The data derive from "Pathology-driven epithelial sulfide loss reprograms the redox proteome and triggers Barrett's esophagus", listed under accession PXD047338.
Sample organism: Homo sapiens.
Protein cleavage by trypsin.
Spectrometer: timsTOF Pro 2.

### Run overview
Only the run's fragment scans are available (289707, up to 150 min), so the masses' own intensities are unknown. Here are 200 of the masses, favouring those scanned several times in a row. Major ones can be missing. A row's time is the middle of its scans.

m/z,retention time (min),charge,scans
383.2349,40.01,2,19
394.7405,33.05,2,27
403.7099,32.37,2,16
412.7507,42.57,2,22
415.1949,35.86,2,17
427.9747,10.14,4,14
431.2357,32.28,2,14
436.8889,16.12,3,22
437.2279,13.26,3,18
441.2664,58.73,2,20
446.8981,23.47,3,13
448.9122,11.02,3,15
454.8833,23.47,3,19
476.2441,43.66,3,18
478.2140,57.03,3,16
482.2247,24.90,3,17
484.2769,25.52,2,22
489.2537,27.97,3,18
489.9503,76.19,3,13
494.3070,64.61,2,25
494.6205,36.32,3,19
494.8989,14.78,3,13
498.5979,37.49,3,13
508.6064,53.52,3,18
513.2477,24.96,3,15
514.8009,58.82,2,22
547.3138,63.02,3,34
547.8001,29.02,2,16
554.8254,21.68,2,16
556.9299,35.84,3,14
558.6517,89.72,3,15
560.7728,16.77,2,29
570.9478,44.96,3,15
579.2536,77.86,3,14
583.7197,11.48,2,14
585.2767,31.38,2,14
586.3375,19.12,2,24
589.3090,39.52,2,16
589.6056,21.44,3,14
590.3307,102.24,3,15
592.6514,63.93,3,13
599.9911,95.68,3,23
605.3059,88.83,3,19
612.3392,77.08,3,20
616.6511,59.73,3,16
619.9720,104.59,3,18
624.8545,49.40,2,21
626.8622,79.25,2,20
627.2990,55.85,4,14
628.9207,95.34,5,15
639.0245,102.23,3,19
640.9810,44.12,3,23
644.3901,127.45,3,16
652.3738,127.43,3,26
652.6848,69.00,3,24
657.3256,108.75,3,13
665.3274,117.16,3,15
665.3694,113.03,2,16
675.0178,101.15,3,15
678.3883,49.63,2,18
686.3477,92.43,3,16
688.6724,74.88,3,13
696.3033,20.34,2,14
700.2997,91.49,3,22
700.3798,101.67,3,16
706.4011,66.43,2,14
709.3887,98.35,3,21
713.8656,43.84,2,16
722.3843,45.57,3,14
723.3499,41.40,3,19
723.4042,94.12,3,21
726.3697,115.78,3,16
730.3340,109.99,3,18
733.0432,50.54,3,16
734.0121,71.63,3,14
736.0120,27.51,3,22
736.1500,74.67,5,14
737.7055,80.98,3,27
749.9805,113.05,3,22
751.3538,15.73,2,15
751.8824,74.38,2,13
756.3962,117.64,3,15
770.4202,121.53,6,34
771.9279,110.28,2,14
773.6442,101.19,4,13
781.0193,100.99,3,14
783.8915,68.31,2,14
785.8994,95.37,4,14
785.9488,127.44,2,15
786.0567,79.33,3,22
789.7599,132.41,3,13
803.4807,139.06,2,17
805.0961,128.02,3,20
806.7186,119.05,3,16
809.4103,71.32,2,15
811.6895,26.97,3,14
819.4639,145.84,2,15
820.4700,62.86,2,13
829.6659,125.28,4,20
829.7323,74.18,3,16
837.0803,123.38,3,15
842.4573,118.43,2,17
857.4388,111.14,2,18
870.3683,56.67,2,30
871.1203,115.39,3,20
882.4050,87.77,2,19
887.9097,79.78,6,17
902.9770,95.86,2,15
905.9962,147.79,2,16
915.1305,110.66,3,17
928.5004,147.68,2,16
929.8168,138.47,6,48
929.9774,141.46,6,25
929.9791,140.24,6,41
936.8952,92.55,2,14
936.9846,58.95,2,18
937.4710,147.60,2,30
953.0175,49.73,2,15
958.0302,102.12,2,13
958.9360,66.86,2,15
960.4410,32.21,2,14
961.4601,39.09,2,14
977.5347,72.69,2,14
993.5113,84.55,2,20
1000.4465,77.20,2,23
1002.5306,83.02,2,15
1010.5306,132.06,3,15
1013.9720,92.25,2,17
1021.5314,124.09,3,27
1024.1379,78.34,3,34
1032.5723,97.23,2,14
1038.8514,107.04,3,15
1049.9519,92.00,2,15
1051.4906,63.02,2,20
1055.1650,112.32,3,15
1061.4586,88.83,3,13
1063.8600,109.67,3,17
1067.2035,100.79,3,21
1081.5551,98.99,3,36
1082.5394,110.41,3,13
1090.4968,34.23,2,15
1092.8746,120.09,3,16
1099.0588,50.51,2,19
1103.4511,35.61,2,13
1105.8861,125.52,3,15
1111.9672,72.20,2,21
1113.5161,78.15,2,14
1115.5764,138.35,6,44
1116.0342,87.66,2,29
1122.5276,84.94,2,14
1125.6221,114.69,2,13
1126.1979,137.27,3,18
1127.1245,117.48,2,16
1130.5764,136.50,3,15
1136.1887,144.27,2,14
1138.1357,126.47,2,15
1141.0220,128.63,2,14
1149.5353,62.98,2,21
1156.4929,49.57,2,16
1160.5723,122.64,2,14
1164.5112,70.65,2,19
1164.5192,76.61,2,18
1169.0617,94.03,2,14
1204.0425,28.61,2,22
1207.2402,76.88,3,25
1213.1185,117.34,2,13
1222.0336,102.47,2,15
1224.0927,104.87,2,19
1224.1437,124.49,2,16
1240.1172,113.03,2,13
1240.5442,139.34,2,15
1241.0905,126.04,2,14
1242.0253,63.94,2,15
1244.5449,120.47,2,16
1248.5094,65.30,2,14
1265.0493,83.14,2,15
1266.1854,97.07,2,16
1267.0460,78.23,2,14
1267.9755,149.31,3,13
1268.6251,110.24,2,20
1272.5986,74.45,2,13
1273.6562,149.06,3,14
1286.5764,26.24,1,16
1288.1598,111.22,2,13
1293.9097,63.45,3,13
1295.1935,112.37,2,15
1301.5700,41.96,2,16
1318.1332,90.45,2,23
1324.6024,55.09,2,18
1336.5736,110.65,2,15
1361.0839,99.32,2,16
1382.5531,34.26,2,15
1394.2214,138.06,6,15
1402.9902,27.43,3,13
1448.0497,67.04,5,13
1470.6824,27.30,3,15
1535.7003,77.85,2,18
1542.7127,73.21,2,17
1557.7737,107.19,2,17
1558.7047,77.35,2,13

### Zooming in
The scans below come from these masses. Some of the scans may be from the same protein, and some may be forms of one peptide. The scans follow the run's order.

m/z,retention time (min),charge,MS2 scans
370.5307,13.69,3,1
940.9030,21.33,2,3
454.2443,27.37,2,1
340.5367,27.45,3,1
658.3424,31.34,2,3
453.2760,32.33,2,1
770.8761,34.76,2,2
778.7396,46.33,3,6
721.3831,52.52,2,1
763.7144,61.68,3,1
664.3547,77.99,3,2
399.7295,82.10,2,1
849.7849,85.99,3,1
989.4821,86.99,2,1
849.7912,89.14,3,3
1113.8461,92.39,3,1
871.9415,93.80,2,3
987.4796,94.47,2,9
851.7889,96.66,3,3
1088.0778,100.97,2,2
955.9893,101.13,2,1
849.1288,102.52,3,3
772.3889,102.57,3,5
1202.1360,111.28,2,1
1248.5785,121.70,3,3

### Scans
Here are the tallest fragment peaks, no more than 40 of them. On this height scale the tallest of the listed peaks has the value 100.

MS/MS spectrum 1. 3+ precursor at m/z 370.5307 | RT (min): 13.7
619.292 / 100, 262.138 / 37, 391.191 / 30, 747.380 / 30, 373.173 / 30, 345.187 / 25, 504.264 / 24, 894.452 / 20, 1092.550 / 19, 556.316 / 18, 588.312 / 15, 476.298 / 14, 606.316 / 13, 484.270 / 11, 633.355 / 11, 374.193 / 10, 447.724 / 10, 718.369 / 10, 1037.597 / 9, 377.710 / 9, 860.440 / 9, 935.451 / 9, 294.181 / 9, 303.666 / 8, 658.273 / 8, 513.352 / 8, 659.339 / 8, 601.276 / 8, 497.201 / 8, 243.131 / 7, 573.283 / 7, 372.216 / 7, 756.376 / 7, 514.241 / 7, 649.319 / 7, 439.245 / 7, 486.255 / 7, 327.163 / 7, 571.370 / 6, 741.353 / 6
Best candidate: SKFKDLEDK
Confidence: 0.99
Ion assignments: 243.131 (internal LE), 262.138 (y2), 303.666 (b5++), 345.187 (b3-H2O), 373.173 (y3-H2O), 374.193 (y6++), 447.724 (y7++), 486.255 (y4-H2O), 504.264 (y4), 588.312 (b5-H2O), 601.276 (y5-H2O), 606.316 (b5), 619.292 (y5), 747.380 (y6), 894.452 (y7)

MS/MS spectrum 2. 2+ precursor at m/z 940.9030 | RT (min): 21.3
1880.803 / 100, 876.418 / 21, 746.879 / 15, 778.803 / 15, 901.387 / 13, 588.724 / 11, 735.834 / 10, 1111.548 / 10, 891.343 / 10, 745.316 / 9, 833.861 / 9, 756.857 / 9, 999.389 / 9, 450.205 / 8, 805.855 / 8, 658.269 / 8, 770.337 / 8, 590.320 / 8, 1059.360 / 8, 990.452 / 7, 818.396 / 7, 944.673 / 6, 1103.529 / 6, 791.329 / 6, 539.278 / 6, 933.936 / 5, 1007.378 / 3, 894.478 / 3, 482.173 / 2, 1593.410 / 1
Best candidate: SQGDM(ox)QDLNGNN(deam)QSVTR
Confidence: 0.65
Other possibilities: SQGDM(ox)QDLNGN(deam)NQSVTR, 0.15; SQGDM(ox)QDLN(deam)GNNQSVTR, 0.05
Ion assignments for the leading candidate: 590.320 (y5), 891.343 (b8), 990.452 (y9), 1103.529 (y10)

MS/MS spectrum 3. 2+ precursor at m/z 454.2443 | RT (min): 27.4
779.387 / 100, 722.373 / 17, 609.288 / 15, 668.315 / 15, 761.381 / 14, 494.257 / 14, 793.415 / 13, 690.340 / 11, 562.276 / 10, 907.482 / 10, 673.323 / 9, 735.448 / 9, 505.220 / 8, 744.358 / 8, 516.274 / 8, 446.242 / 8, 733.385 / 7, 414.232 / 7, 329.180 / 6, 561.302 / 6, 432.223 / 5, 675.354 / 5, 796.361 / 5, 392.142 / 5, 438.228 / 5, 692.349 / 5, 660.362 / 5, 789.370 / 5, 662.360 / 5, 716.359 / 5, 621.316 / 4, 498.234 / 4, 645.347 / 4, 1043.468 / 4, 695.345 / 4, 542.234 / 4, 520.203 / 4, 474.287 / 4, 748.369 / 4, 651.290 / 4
Best candidate: KGLDFEAK
Confidence: 0.99
Ion assignments: 329.180 (y3-H2O), 392.142 (internal DFE), 414.232 (b4), 494.257 (y4), 561.302 (b5), 609.288 (y5), 673.323 (b6-NH3), 690.340 (b6), 722.373 (y6), 733.385 (a7), 744.358 (b7-NH3), 761.381 (b7), 779.387 (y7), 907.482 (p)

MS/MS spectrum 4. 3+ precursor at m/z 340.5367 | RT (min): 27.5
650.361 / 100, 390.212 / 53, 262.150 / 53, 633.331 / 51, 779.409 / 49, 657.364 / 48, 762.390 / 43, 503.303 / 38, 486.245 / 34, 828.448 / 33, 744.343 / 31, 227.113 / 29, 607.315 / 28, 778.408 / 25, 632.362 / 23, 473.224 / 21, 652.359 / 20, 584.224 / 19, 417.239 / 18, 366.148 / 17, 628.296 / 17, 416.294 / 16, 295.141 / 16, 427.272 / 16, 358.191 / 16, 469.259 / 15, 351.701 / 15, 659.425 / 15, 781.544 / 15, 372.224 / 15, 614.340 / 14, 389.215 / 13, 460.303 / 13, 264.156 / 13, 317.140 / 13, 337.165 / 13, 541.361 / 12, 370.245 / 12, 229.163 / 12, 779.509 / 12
Best candidate: IKQFLQSR
Confidence: 0.99
Ion assignments: 262.150 (y2), 370.245 (b3), 389.215 (internal QFL), 390.212 (y3), 503.303 (y4), 632.362 (y5-H2O), 633.331 (y5-NH3), 650.361 (y5), 778.408 (y6), 828.448 (b7-NH3)

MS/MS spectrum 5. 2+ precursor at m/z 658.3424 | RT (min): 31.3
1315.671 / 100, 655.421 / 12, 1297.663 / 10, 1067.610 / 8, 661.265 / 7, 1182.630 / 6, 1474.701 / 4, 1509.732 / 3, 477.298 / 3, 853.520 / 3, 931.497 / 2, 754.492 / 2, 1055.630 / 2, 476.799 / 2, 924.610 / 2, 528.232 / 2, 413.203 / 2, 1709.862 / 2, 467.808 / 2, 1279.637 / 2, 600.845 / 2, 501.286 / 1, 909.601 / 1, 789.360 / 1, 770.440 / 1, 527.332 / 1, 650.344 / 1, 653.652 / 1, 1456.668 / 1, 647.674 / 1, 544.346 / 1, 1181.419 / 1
Best candidate: RGVTIKPTVDDD
Confidence: 0.99
Ion assignments: 413.203 (internal PTVD), 476.799 (b9++), 527.332 (b5), 655.421 (b6), 661.265 (y6), 789.360 (y7), 853.520 (b8), 1067.610 (b10), 1182.630 (b11), 1315.671 (p)

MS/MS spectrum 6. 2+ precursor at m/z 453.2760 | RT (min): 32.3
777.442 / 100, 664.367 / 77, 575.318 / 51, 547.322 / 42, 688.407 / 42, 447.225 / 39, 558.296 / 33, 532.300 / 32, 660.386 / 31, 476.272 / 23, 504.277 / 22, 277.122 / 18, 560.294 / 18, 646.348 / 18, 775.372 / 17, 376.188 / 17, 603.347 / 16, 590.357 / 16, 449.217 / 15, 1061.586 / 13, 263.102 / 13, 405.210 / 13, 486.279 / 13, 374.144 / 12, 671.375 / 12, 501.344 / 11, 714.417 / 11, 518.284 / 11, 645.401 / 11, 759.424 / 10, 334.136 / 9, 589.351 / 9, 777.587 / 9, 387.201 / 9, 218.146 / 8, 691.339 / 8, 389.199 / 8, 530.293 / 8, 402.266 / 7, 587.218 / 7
Best candidate: KEFGILAK
Confidence: 0.85
Ion assignments: 218.146 (y2), 334.136 (internal EFG), 387.201 (b3-H2O), 405.210 (b3), 447.225 (internal EFGI), 501.344 (y5), 547.322 (a5), 558.296 (b5-NH3), 575.318 (b5), 671.375 (b6-NH3), 688.407 (b6), 777.442 (y7)

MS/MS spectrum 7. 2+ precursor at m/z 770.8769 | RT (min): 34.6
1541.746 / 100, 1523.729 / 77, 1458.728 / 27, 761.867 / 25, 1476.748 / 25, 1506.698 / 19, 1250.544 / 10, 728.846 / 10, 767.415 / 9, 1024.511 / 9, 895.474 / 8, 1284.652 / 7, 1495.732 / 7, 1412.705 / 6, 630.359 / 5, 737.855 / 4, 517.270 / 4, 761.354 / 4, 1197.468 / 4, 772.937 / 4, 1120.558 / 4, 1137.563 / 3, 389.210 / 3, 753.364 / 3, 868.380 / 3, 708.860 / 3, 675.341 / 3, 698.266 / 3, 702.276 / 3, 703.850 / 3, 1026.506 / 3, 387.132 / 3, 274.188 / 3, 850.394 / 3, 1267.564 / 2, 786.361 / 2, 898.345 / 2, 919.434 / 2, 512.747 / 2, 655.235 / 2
Best candidate: QQM(ox)LEQHLQDVR
Confidence: 0.99
Ion assignments: 274.188 (y2), 387.132 (b3-NH3), 389.210 (y3), 512.747 (b8++), 517.270 (y4), 630.359 (y5), 761.867 (p-H2O++), 767.415 (y6), 895.474 (y7), 1024.511 (y8), 1120.558 (y9-NH3), 1250.544 (b10-NH3), 1267.564 (b10), 1284.652 (y10), 1412.705 (y11)

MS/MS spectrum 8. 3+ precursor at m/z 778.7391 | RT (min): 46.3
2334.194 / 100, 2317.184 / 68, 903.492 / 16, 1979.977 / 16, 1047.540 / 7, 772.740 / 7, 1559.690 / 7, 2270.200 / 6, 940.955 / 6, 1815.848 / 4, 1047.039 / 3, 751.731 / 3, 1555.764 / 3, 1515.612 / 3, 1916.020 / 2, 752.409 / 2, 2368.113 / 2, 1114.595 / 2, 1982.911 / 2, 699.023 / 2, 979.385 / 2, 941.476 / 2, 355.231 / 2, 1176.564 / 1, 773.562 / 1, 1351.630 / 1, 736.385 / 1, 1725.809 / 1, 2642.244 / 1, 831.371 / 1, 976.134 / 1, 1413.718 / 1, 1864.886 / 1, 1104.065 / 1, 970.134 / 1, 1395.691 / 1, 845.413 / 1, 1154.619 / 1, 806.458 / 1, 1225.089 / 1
Best candidate: QLIVGVNKM(ox)DSTEPPYSQK(me2)R
Confidence: 0.35
Ion assignments: 355.231 (b3), 772.740 (p-H2O+++), 806.458 (y6), 903.492 (y7), 940.955 (y16++), 1047.039 (y18++), 1047.540 (y18++ isotope), 1114.595 (b10), 1413.718 (b13-H2O), 1979.977 (y17), 2334.194 (p)

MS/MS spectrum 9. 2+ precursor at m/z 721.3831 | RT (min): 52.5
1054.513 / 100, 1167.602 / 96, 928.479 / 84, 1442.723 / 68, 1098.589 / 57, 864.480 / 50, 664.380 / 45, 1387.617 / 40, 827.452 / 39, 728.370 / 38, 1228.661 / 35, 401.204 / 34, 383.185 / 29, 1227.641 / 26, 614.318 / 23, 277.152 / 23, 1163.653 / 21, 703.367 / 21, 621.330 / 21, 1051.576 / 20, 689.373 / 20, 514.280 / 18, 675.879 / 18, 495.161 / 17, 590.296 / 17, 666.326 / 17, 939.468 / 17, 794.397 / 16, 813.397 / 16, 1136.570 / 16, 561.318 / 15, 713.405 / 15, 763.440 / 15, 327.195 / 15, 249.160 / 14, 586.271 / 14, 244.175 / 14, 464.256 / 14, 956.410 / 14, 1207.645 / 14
Best candidate: TIEGITVTVHM(ox)PK
Confidence: 0.99
Ion assignments: 383.185 (b4-H2O), 401.204 (b4), 464.256 (y4-CH4SO), 514.280 (b5), 614.318 (y11++), 728.370 (y6), 763.440 (y7-CH4SO), 827.452 (y7), 928.479 (y8), 1051.576 (b10), 1098.589 (y10), 1227.641 (y11)

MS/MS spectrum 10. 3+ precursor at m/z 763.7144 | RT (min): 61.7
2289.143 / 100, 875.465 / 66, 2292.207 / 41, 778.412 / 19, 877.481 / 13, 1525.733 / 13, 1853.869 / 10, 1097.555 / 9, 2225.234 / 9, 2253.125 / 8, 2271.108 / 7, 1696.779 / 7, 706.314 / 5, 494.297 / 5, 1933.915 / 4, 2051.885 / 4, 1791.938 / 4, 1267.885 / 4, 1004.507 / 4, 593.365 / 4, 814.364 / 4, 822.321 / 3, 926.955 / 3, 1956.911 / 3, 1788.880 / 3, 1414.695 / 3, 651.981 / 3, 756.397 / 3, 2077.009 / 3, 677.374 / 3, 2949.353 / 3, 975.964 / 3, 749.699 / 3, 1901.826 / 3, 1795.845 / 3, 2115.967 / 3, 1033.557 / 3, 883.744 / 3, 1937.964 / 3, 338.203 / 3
Best candidate: (pyro)-QLIVGVNKM(ox)DSTEPPYSQKR
Confidence: 0.90
Ion assignments: 338.203 (b3), 494.297 (b5), 593.365 (b6), 778.412 (y6), 875.465 (y7), 1004.507 (y8), 1033.557 (b10-CH4SO), 1097.555 (b10), 1696.779 (y14), 1788.880 (y16-CH4SO), 1795.845 (y15), 1933.915 (y17-H2O), 2289.143 (p)

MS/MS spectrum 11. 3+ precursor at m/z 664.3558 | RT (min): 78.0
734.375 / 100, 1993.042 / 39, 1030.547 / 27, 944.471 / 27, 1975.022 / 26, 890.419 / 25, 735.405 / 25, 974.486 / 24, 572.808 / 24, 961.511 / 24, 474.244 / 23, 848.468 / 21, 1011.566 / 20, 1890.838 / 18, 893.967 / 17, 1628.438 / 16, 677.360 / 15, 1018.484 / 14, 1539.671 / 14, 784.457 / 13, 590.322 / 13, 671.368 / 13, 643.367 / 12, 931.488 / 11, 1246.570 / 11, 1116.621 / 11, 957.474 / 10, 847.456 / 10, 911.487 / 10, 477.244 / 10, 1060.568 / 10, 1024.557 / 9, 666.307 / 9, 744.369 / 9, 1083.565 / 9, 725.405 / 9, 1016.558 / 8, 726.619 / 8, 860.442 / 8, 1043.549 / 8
Best candidate: LSKNEVLM(ox)VNIGSLSTGGR
Confidence: 0.99
Ion assignments: 477.244 (y5), 572.808 (b10++), 590.322 (y6), 671.368 (b6), 677.360 (y7), 734.375 (y8), 784.457 (b7), 847.456 (y9), 931.488 (b8), 944.471 (y10-NH3), 961.511 (y10), 1030.547 (b9), 1043.549 (y11-NH3), 1060.568 (y11)

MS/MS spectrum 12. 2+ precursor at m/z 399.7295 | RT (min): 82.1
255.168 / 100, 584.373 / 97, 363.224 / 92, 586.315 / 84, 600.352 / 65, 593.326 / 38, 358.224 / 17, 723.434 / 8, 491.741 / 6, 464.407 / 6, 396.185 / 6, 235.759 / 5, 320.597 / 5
Best candidate: VDRGPVR
Confidence: 0.60
Ion assignments: 584.373 (y5)

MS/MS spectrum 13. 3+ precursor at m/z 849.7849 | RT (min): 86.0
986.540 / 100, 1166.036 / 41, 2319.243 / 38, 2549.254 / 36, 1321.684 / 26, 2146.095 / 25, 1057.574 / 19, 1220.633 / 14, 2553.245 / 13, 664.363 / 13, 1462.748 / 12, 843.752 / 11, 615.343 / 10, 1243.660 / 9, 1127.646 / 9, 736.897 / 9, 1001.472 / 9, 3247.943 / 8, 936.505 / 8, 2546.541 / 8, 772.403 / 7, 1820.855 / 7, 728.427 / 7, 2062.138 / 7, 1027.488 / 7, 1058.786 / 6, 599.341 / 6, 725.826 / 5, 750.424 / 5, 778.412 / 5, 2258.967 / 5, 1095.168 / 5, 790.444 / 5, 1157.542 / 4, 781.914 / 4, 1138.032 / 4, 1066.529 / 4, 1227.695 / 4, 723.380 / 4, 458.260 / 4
Best candidate: no reliable match

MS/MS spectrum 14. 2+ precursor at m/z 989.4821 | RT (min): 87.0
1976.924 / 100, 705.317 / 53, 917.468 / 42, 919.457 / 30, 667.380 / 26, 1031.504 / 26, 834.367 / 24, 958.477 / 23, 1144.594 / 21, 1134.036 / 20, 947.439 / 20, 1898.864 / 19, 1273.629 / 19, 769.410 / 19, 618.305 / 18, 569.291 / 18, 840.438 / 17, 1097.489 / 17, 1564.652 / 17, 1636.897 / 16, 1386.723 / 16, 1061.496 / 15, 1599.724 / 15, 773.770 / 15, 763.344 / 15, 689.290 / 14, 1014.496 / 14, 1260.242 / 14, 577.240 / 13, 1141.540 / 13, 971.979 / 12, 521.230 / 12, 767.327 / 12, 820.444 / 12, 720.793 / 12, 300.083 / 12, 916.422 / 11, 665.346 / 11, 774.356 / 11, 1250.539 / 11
Best candidate: DTANW(kyn)LEINPDTGAISTR
Confidence: 0.35
Ion assignments: 705.317 (b6), 834.367 (b7), 917.468 (y9), 919.457 (a8), 947.439 (b8), 1014.496 (y10-NH3), 1031.504 (y10), 1061.496 (b9), 1144.594 (y11), 1273.629 (y12), 1386.723 (y13)

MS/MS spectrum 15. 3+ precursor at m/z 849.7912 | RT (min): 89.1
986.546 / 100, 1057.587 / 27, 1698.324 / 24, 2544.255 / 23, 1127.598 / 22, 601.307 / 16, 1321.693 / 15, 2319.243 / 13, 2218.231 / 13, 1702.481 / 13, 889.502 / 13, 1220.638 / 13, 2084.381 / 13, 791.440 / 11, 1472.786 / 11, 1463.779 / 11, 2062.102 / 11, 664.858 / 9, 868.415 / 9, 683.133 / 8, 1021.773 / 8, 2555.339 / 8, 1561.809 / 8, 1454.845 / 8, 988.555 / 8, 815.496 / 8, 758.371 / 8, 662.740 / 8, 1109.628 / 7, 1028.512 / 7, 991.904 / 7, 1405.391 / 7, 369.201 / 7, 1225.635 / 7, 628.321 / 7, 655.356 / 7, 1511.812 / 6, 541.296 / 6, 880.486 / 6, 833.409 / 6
Best candidate: not identified

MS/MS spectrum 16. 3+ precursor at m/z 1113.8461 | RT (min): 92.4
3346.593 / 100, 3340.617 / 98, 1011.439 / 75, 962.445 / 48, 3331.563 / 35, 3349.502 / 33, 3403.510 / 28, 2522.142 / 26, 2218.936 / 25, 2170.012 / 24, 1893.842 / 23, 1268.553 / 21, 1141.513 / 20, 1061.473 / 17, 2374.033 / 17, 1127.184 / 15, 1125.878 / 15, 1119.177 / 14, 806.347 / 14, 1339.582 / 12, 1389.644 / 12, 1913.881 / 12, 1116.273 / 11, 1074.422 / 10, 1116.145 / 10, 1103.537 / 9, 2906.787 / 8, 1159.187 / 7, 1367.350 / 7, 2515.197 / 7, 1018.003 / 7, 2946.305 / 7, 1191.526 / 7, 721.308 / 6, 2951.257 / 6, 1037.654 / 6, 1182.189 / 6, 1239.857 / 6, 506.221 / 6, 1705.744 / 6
Best candidate: RVEVSEDFGVGQEITSYTAQEPDTFM(ox)EQK isolated at M+3
Confidence: 0.50
Other possibilities: RVEVSEDFGVGQEITSYTAQEP(ox)DTFMEQK isolated at M+3, 0.10
Ion assignments for the leading candidate: 506.221 (y8++), 962.445 (b8), 1011.439 (y8), 1268.553 (y10), 1339.582 (y11), 2522.142 (y22)

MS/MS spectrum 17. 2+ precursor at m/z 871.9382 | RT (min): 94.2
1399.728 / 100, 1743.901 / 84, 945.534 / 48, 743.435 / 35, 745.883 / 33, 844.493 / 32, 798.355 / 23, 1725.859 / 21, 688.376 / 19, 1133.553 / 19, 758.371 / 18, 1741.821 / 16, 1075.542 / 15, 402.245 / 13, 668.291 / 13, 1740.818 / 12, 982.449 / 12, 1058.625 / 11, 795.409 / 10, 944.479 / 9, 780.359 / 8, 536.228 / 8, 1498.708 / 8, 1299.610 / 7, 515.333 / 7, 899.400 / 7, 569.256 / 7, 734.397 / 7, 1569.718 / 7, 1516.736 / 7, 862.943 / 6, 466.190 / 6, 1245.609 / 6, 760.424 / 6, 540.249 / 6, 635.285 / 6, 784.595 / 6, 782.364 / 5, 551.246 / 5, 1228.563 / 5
Best candidate: (pyro)-QIDSGSNLTTDLIVQR
Confidence: 0.90
Ion assignments: 402.245 (y3), 466.190 (b5-H2O), 515.333 (y4), 743.435 (y6), 780.359 (b8-H2O), 798.355 (b8), 844.493 (y7), 862.943 (p-H2O++), 899.400 (b9), 945.534 (y8), 982.449 (b10-H2O), 1058.625 (y9), 1228.563 (b12)

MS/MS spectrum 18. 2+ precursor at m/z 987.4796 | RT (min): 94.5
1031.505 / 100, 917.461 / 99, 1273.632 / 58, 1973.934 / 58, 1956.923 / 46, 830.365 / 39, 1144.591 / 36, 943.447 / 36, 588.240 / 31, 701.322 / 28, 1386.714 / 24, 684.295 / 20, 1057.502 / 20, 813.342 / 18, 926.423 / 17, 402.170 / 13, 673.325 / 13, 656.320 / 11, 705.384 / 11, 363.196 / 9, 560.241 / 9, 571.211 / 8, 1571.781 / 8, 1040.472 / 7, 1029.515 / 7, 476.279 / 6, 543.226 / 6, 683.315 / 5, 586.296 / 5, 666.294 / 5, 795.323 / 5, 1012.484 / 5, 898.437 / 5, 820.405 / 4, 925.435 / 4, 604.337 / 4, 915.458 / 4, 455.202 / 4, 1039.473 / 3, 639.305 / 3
Best candidate: DTANWLEINPDTGAISTR
Confidence: 0.99
Ion assignments: 363.196 (y3), 476.279 (y4), 560.241 (a5), 571.211 (b5-NH3), 588.240 (b5), 604.337 (y6), 673.325 (a6), 683.315 (b6-H2O), 684.295 (b6-NH3), 701.322 (b6), 705.384 (y7), 813.342 (b7-NH3), 820.405 (y8), 830.365 (b7), 915.458 (a8), 917.461 (y9), 925.435 (b8-H2O), 926.423 (b8-NH3), 943.447 (b8), 1031.505 (y10), 1039.473 (b9-H2O), 1144.591 (y11), 1273.632 (y12), 1386.714 (y13), 1973.934 (p)

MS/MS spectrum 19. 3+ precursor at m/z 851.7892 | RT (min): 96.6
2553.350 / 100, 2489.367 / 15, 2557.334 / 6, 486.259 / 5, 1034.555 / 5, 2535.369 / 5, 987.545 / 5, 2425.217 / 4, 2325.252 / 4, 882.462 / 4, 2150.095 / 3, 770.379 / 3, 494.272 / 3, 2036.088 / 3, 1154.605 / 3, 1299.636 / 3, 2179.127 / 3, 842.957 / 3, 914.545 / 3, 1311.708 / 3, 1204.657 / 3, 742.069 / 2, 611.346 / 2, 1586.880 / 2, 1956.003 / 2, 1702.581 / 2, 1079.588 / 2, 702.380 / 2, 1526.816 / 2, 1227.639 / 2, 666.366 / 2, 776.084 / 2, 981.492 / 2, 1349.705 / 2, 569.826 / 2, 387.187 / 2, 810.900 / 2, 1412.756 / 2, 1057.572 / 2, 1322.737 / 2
Best candidate: unassigned

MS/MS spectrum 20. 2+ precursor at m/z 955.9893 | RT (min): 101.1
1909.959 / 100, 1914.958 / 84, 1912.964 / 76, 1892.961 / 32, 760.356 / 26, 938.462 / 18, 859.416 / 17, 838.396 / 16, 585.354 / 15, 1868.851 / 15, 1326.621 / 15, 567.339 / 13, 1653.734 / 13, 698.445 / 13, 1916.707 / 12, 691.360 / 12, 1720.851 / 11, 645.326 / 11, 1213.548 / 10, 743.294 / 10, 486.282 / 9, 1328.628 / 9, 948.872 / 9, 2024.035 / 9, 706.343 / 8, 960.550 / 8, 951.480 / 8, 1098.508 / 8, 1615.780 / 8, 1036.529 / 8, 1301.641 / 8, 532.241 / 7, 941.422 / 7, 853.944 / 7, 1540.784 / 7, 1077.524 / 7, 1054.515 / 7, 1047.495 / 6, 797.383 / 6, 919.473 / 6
Best candidate: TGTIIVIDM(ox)LM(ox)ENISTK
Confidence: 0.90
Ion assignments: 567.339 (b6-H2O), 585.354 (b6), 691.360 (y6), 698.445 (b7), 838.396 (y7), 951.480 (y8), 1098.508 (y9), 1213.548 (y10), 1326.621 (y11)

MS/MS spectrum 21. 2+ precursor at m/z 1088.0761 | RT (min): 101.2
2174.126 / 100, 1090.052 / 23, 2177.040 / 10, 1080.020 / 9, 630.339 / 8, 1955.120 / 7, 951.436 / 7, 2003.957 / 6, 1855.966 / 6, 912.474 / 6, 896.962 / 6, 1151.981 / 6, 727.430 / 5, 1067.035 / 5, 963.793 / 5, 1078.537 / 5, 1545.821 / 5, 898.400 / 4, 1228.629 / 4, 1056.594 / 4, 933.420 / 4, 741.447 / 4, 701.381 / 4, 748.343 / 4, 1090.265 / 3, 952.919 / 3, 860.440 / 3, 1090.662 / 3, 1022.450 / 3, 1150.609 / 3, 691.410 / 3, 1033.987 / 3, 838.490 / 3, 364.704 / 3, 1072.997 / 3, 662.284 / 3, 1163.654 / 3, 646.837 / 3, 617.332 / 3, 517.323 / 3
Best candidate: VETGVLKP(ox)GMVVTFAPVNVTT
Confidence: 0.35
Other possibilities: VETGVLKPGM(ox)VVTFAPVNVTT, 0.25
Ion assignments for the leading candidate: 630.339 (y6), 701.381 (y7), 727.430 (b7), 1545.821 (b15), 1855.966 (b18)

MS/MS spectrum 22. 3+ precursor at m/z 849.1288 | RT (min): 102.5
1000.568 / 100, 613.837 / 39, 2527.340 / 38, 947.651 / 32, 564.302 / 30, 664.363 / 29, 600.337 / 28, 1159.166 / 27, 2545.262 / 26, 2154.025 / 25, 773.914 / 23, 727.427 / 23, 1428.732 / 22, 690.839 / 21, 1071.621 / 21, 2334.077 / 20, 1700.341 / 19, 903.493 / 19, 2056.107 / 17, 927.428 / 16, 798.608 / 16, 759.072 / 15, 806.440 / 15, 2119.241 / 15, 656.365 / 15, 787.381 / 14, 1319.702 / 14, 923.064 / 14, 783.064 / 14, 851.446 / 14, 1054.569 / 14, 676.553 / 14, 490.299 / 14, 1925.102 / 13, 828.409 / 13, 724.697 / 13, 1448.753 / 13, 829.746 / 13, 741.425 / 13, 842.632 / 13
Best candidate: VETGVLKP(ox)GMVVTFAPVNVTTE(me)VK
Confidence: 0.20
Other possibilities: VETGVLKPGM(ox)VVTFAPVNVTTE(me)VK, 0.15
Ion assignments for the leading candidate: 564.302 (b11++), 613.837 (b12++), 664.363 (b13++), 727.427 (b7), 903.493 (y8), 1000.568 (y9), 1054.569 (y10-NH3), 1071.621 (y10), 1159.166 (y22++), 1319.702 (y12), 2056.107 (b20)

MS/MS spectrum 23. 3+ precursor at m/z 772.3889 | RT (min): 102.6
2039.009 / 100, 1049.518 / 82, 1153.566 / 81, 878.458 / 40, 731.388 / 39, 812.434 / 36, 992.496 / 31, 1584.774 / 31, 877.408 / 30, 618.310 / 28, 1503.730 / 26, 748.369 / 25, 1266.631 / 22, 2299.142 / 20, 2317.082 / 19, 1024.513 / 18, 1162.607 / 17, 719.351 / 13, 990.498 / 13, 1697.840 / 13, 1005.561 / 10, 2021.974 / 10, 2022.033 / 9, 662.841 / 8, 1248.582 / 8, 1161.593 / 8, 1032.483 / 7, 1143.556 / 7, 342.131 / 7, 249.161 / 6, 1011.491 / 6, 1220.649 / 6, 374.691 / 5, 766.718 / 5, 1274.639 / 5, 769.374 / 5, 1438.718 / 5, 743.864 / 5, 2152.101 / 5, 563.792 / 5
Best candidate: YLPRPANPDEIGNFIDENLK
Confidence: 0.99
Ion assignments: 249.161 (a2), 618.310 (y5), 719.351 (b13++), 731.388 (y6), 743.864 (y13-NH3++), 766.718 (p-NH3+++), 812.434 (b7), 878.458 (y7), 992.496 (y8), 1011.491 (y18-NH3++), 1024.513 (b9), 1032.483 (y9-NH3), 1049.518 (y9), 1153.566 (b10), 1162.607 (y10), 1266.631 (b11), 1274.639 (y11-NH3), 1503.730 (y13), 1584.774 (b14), 1697.840 (b15), 2021.974 (y18-NH3), 2039.009 (y18), 2152.101 (y19)

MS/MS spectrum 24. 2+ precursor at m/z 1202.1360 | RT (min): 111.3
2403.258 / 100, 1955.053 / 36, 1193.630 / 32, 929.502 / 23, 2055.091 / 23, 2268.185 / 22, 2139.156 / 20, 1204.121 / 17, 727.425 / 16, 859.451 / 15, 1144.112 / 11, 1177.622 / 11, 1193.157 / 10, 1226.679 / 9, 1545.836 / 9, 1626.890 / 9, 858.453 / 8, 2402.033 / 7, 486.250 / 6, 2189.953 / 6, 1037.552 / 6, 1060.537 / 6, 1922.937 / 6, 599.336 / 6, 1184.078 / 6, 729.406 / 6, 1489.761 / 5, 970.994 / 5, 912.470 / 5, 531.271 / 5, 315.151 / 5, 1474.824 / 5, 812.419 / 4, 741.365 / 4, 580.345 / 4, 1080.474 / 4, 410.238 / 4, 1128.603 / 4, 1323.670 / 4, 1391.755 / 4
Best candidate: VETGVLKP(ox)GMVVTFAPVNVTTEV
Confidence: 0.55
Other possibilities: VETGVLKPGM(ox)VVTFAPVNVTTEV, 0.35
Ion assignments for the leading candidate: 410.238 (internal PVNV), 486.250 (b5), 599.336 (b6), 727.425 (b7), 858.453 (y8), 912.470 (y9-NH3), 929.502 (y9), 1037.552 (y20++), 1144.112 (y22-NH3++), 1177.622 (y11), 1193.157 (p-H2O++), 1193.630 (p-NH3++), 1226.679 (b12), 1474.824 (b14), 1489.761 (y14-NH3), 1545.836 (b15), 1955.053 (b19), 2139.156 (b21-H2O), 2268.185 (b22-H2O)

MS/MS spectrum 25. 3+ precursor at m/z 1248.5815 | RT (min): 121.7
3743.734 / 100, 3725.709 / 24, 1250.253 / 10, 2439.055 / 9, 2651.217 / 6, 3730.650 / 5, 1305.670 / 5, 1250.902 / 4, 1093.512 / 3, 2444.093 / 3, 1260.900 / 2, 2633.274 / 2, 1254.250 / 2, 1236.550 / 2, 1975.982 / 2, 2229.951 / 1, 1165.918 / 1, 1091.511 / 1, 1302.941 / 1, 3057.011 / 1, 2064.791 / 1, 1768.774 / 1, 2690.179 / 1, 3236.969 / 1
Best candidate: KIGYNPDTVAFVPISGW(diox)NGDNMLEPSANM(ox)PWFK
Confidence: 0.10
Other possibilities: KIGYNPDTVAFVPISGWNGDNM(diox)LEPSANM(ox)PWFK, 0.10; KIGYNPDTVAFVPISGW(diox)NGDNMLEPSANMPW(ox)FK, 0.05
Ion assignments for the leading candidate: 1093.512 (y9), 1305.670 (b12), 2439.055 (y21), 2633.274 (b24-H2O), 2651.217 (b24), 3743.734 (p)

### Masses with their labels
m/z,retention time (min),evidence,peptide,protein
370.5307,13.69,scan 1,SKFKDLEDK,USP14
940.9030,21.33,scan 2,SQGDM(ox)QDLNGNN(deam)QSVTR (site uncertain),STAT3
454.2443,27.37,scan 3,KGLDFEAK,CDH1 (or a close relative)
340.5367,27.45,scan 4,IKQFLQSR,STAT3
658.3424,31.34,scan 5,RGVTIKPTVDDD,EIF2S3 (or a close relative)
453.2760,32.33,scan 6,KEFGILAK,KNTC1
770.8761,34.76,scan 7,QQM(ox)LEQHLQDVR,STAT3
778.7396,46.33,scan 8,QLIVGVNKM(ox)DSTEPPYSQK(me2)R (only a guess),"EEF1A1 (or a close relative), if the peptide is right"
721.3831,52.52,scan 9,TIEGITVTVHM(ox)PK,AP3M1
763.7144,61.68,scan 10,(pyro)-QLIVGVNKM(ox)DSTEPPYSQKR,EEF1A1 (or a close relative)
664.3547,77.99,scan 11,LSKNEVLM(ox)VNIGSLSTGGR,EIF2S3 (or a close relative)
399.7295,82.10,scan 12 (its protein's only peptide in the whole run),VDRGPVR (uncertain),"PARP3, if the peptide is right (rests on one peptide)"
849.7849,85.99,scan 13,unknown,-
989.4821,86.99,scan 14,DTANW(kyn)LEINPDTGAISTR (only a guess),"CDH1, if the peptide is right"
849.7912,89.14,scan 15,unknown,-
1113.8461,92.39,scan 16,RVEVSEDFGVGQEITSYTAQEPDTFM(ox)EQK isolated at M+3 (uncertain),"CDH1, if the peptide is right"
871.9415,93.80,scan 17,(pyro)-QIDSGSNLTTDLIVQR,PCYT2
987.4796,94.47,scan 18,DTANWLEINPDTGAISTR,CDH1
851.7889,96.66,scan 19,unknown,-
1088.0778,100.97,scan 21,VETGVLKP(ox)GMVVTFAPVNVTT (only a guess),"EEF1A1 (or a close relative), if the peptide is right"
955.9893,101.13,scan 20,TGTIIVIDM(ox)LM(ox)ENISTK,PTPN6
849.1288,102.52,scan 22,VETGVLKP(ox)GMVVTFAPVNVTTE(me)VK (only a guess),"EEF1A1 (or a close relative), if the peptide is right"
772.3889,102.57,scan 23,YLPRPANPDEIGNFIDENLK,CDH1
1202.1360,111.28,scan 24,VETGVLKP(ox)GMVVTFAPVNVTTEV (site uncertain),EEF1A1 (or a close relative)
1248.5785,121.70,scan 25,KIGYNPDTVAFVPISGW(diox)NGDNMLEPSANM(ox)PWFK (only a guess),"EEF1A1 (or a close relative), if the peptide is right"

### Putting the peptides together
- Scans 2, 4 and 7: 3 peptides of Signal transducer and activator of transcription 3 (STAT3, P40763). These scans cover residues 86-93, 141-152 and 181-197 of its 770 residues.
- Scans 3, 18 and 23: 3 peptides of Cadherin-1 (CDH1, P12830). These scans cover residues 440-447, 528-545 and 797-816 of its 882 residues. 1 of the peptides could also come from a close relative. Scans 14 and 16 may belong here too.
- Scans 5 and 11: 2 peptides of Eukaryotic translation initiation factor 2 subunit 3 (EIF2S3, P41091). These scans cover residues 398-416 and 461-472 of its 472 residues. Each could also come from a close relative.
- Scans 10 and 24: 2 peptides of Elongation factor 1-alpha 1 (EEF1A1, P68104). These scans cover residues 147-166 and 267-289 of its 462 residues. Each could also come from a close relative. Scans 8, 21, 22 and 25 may belong here too.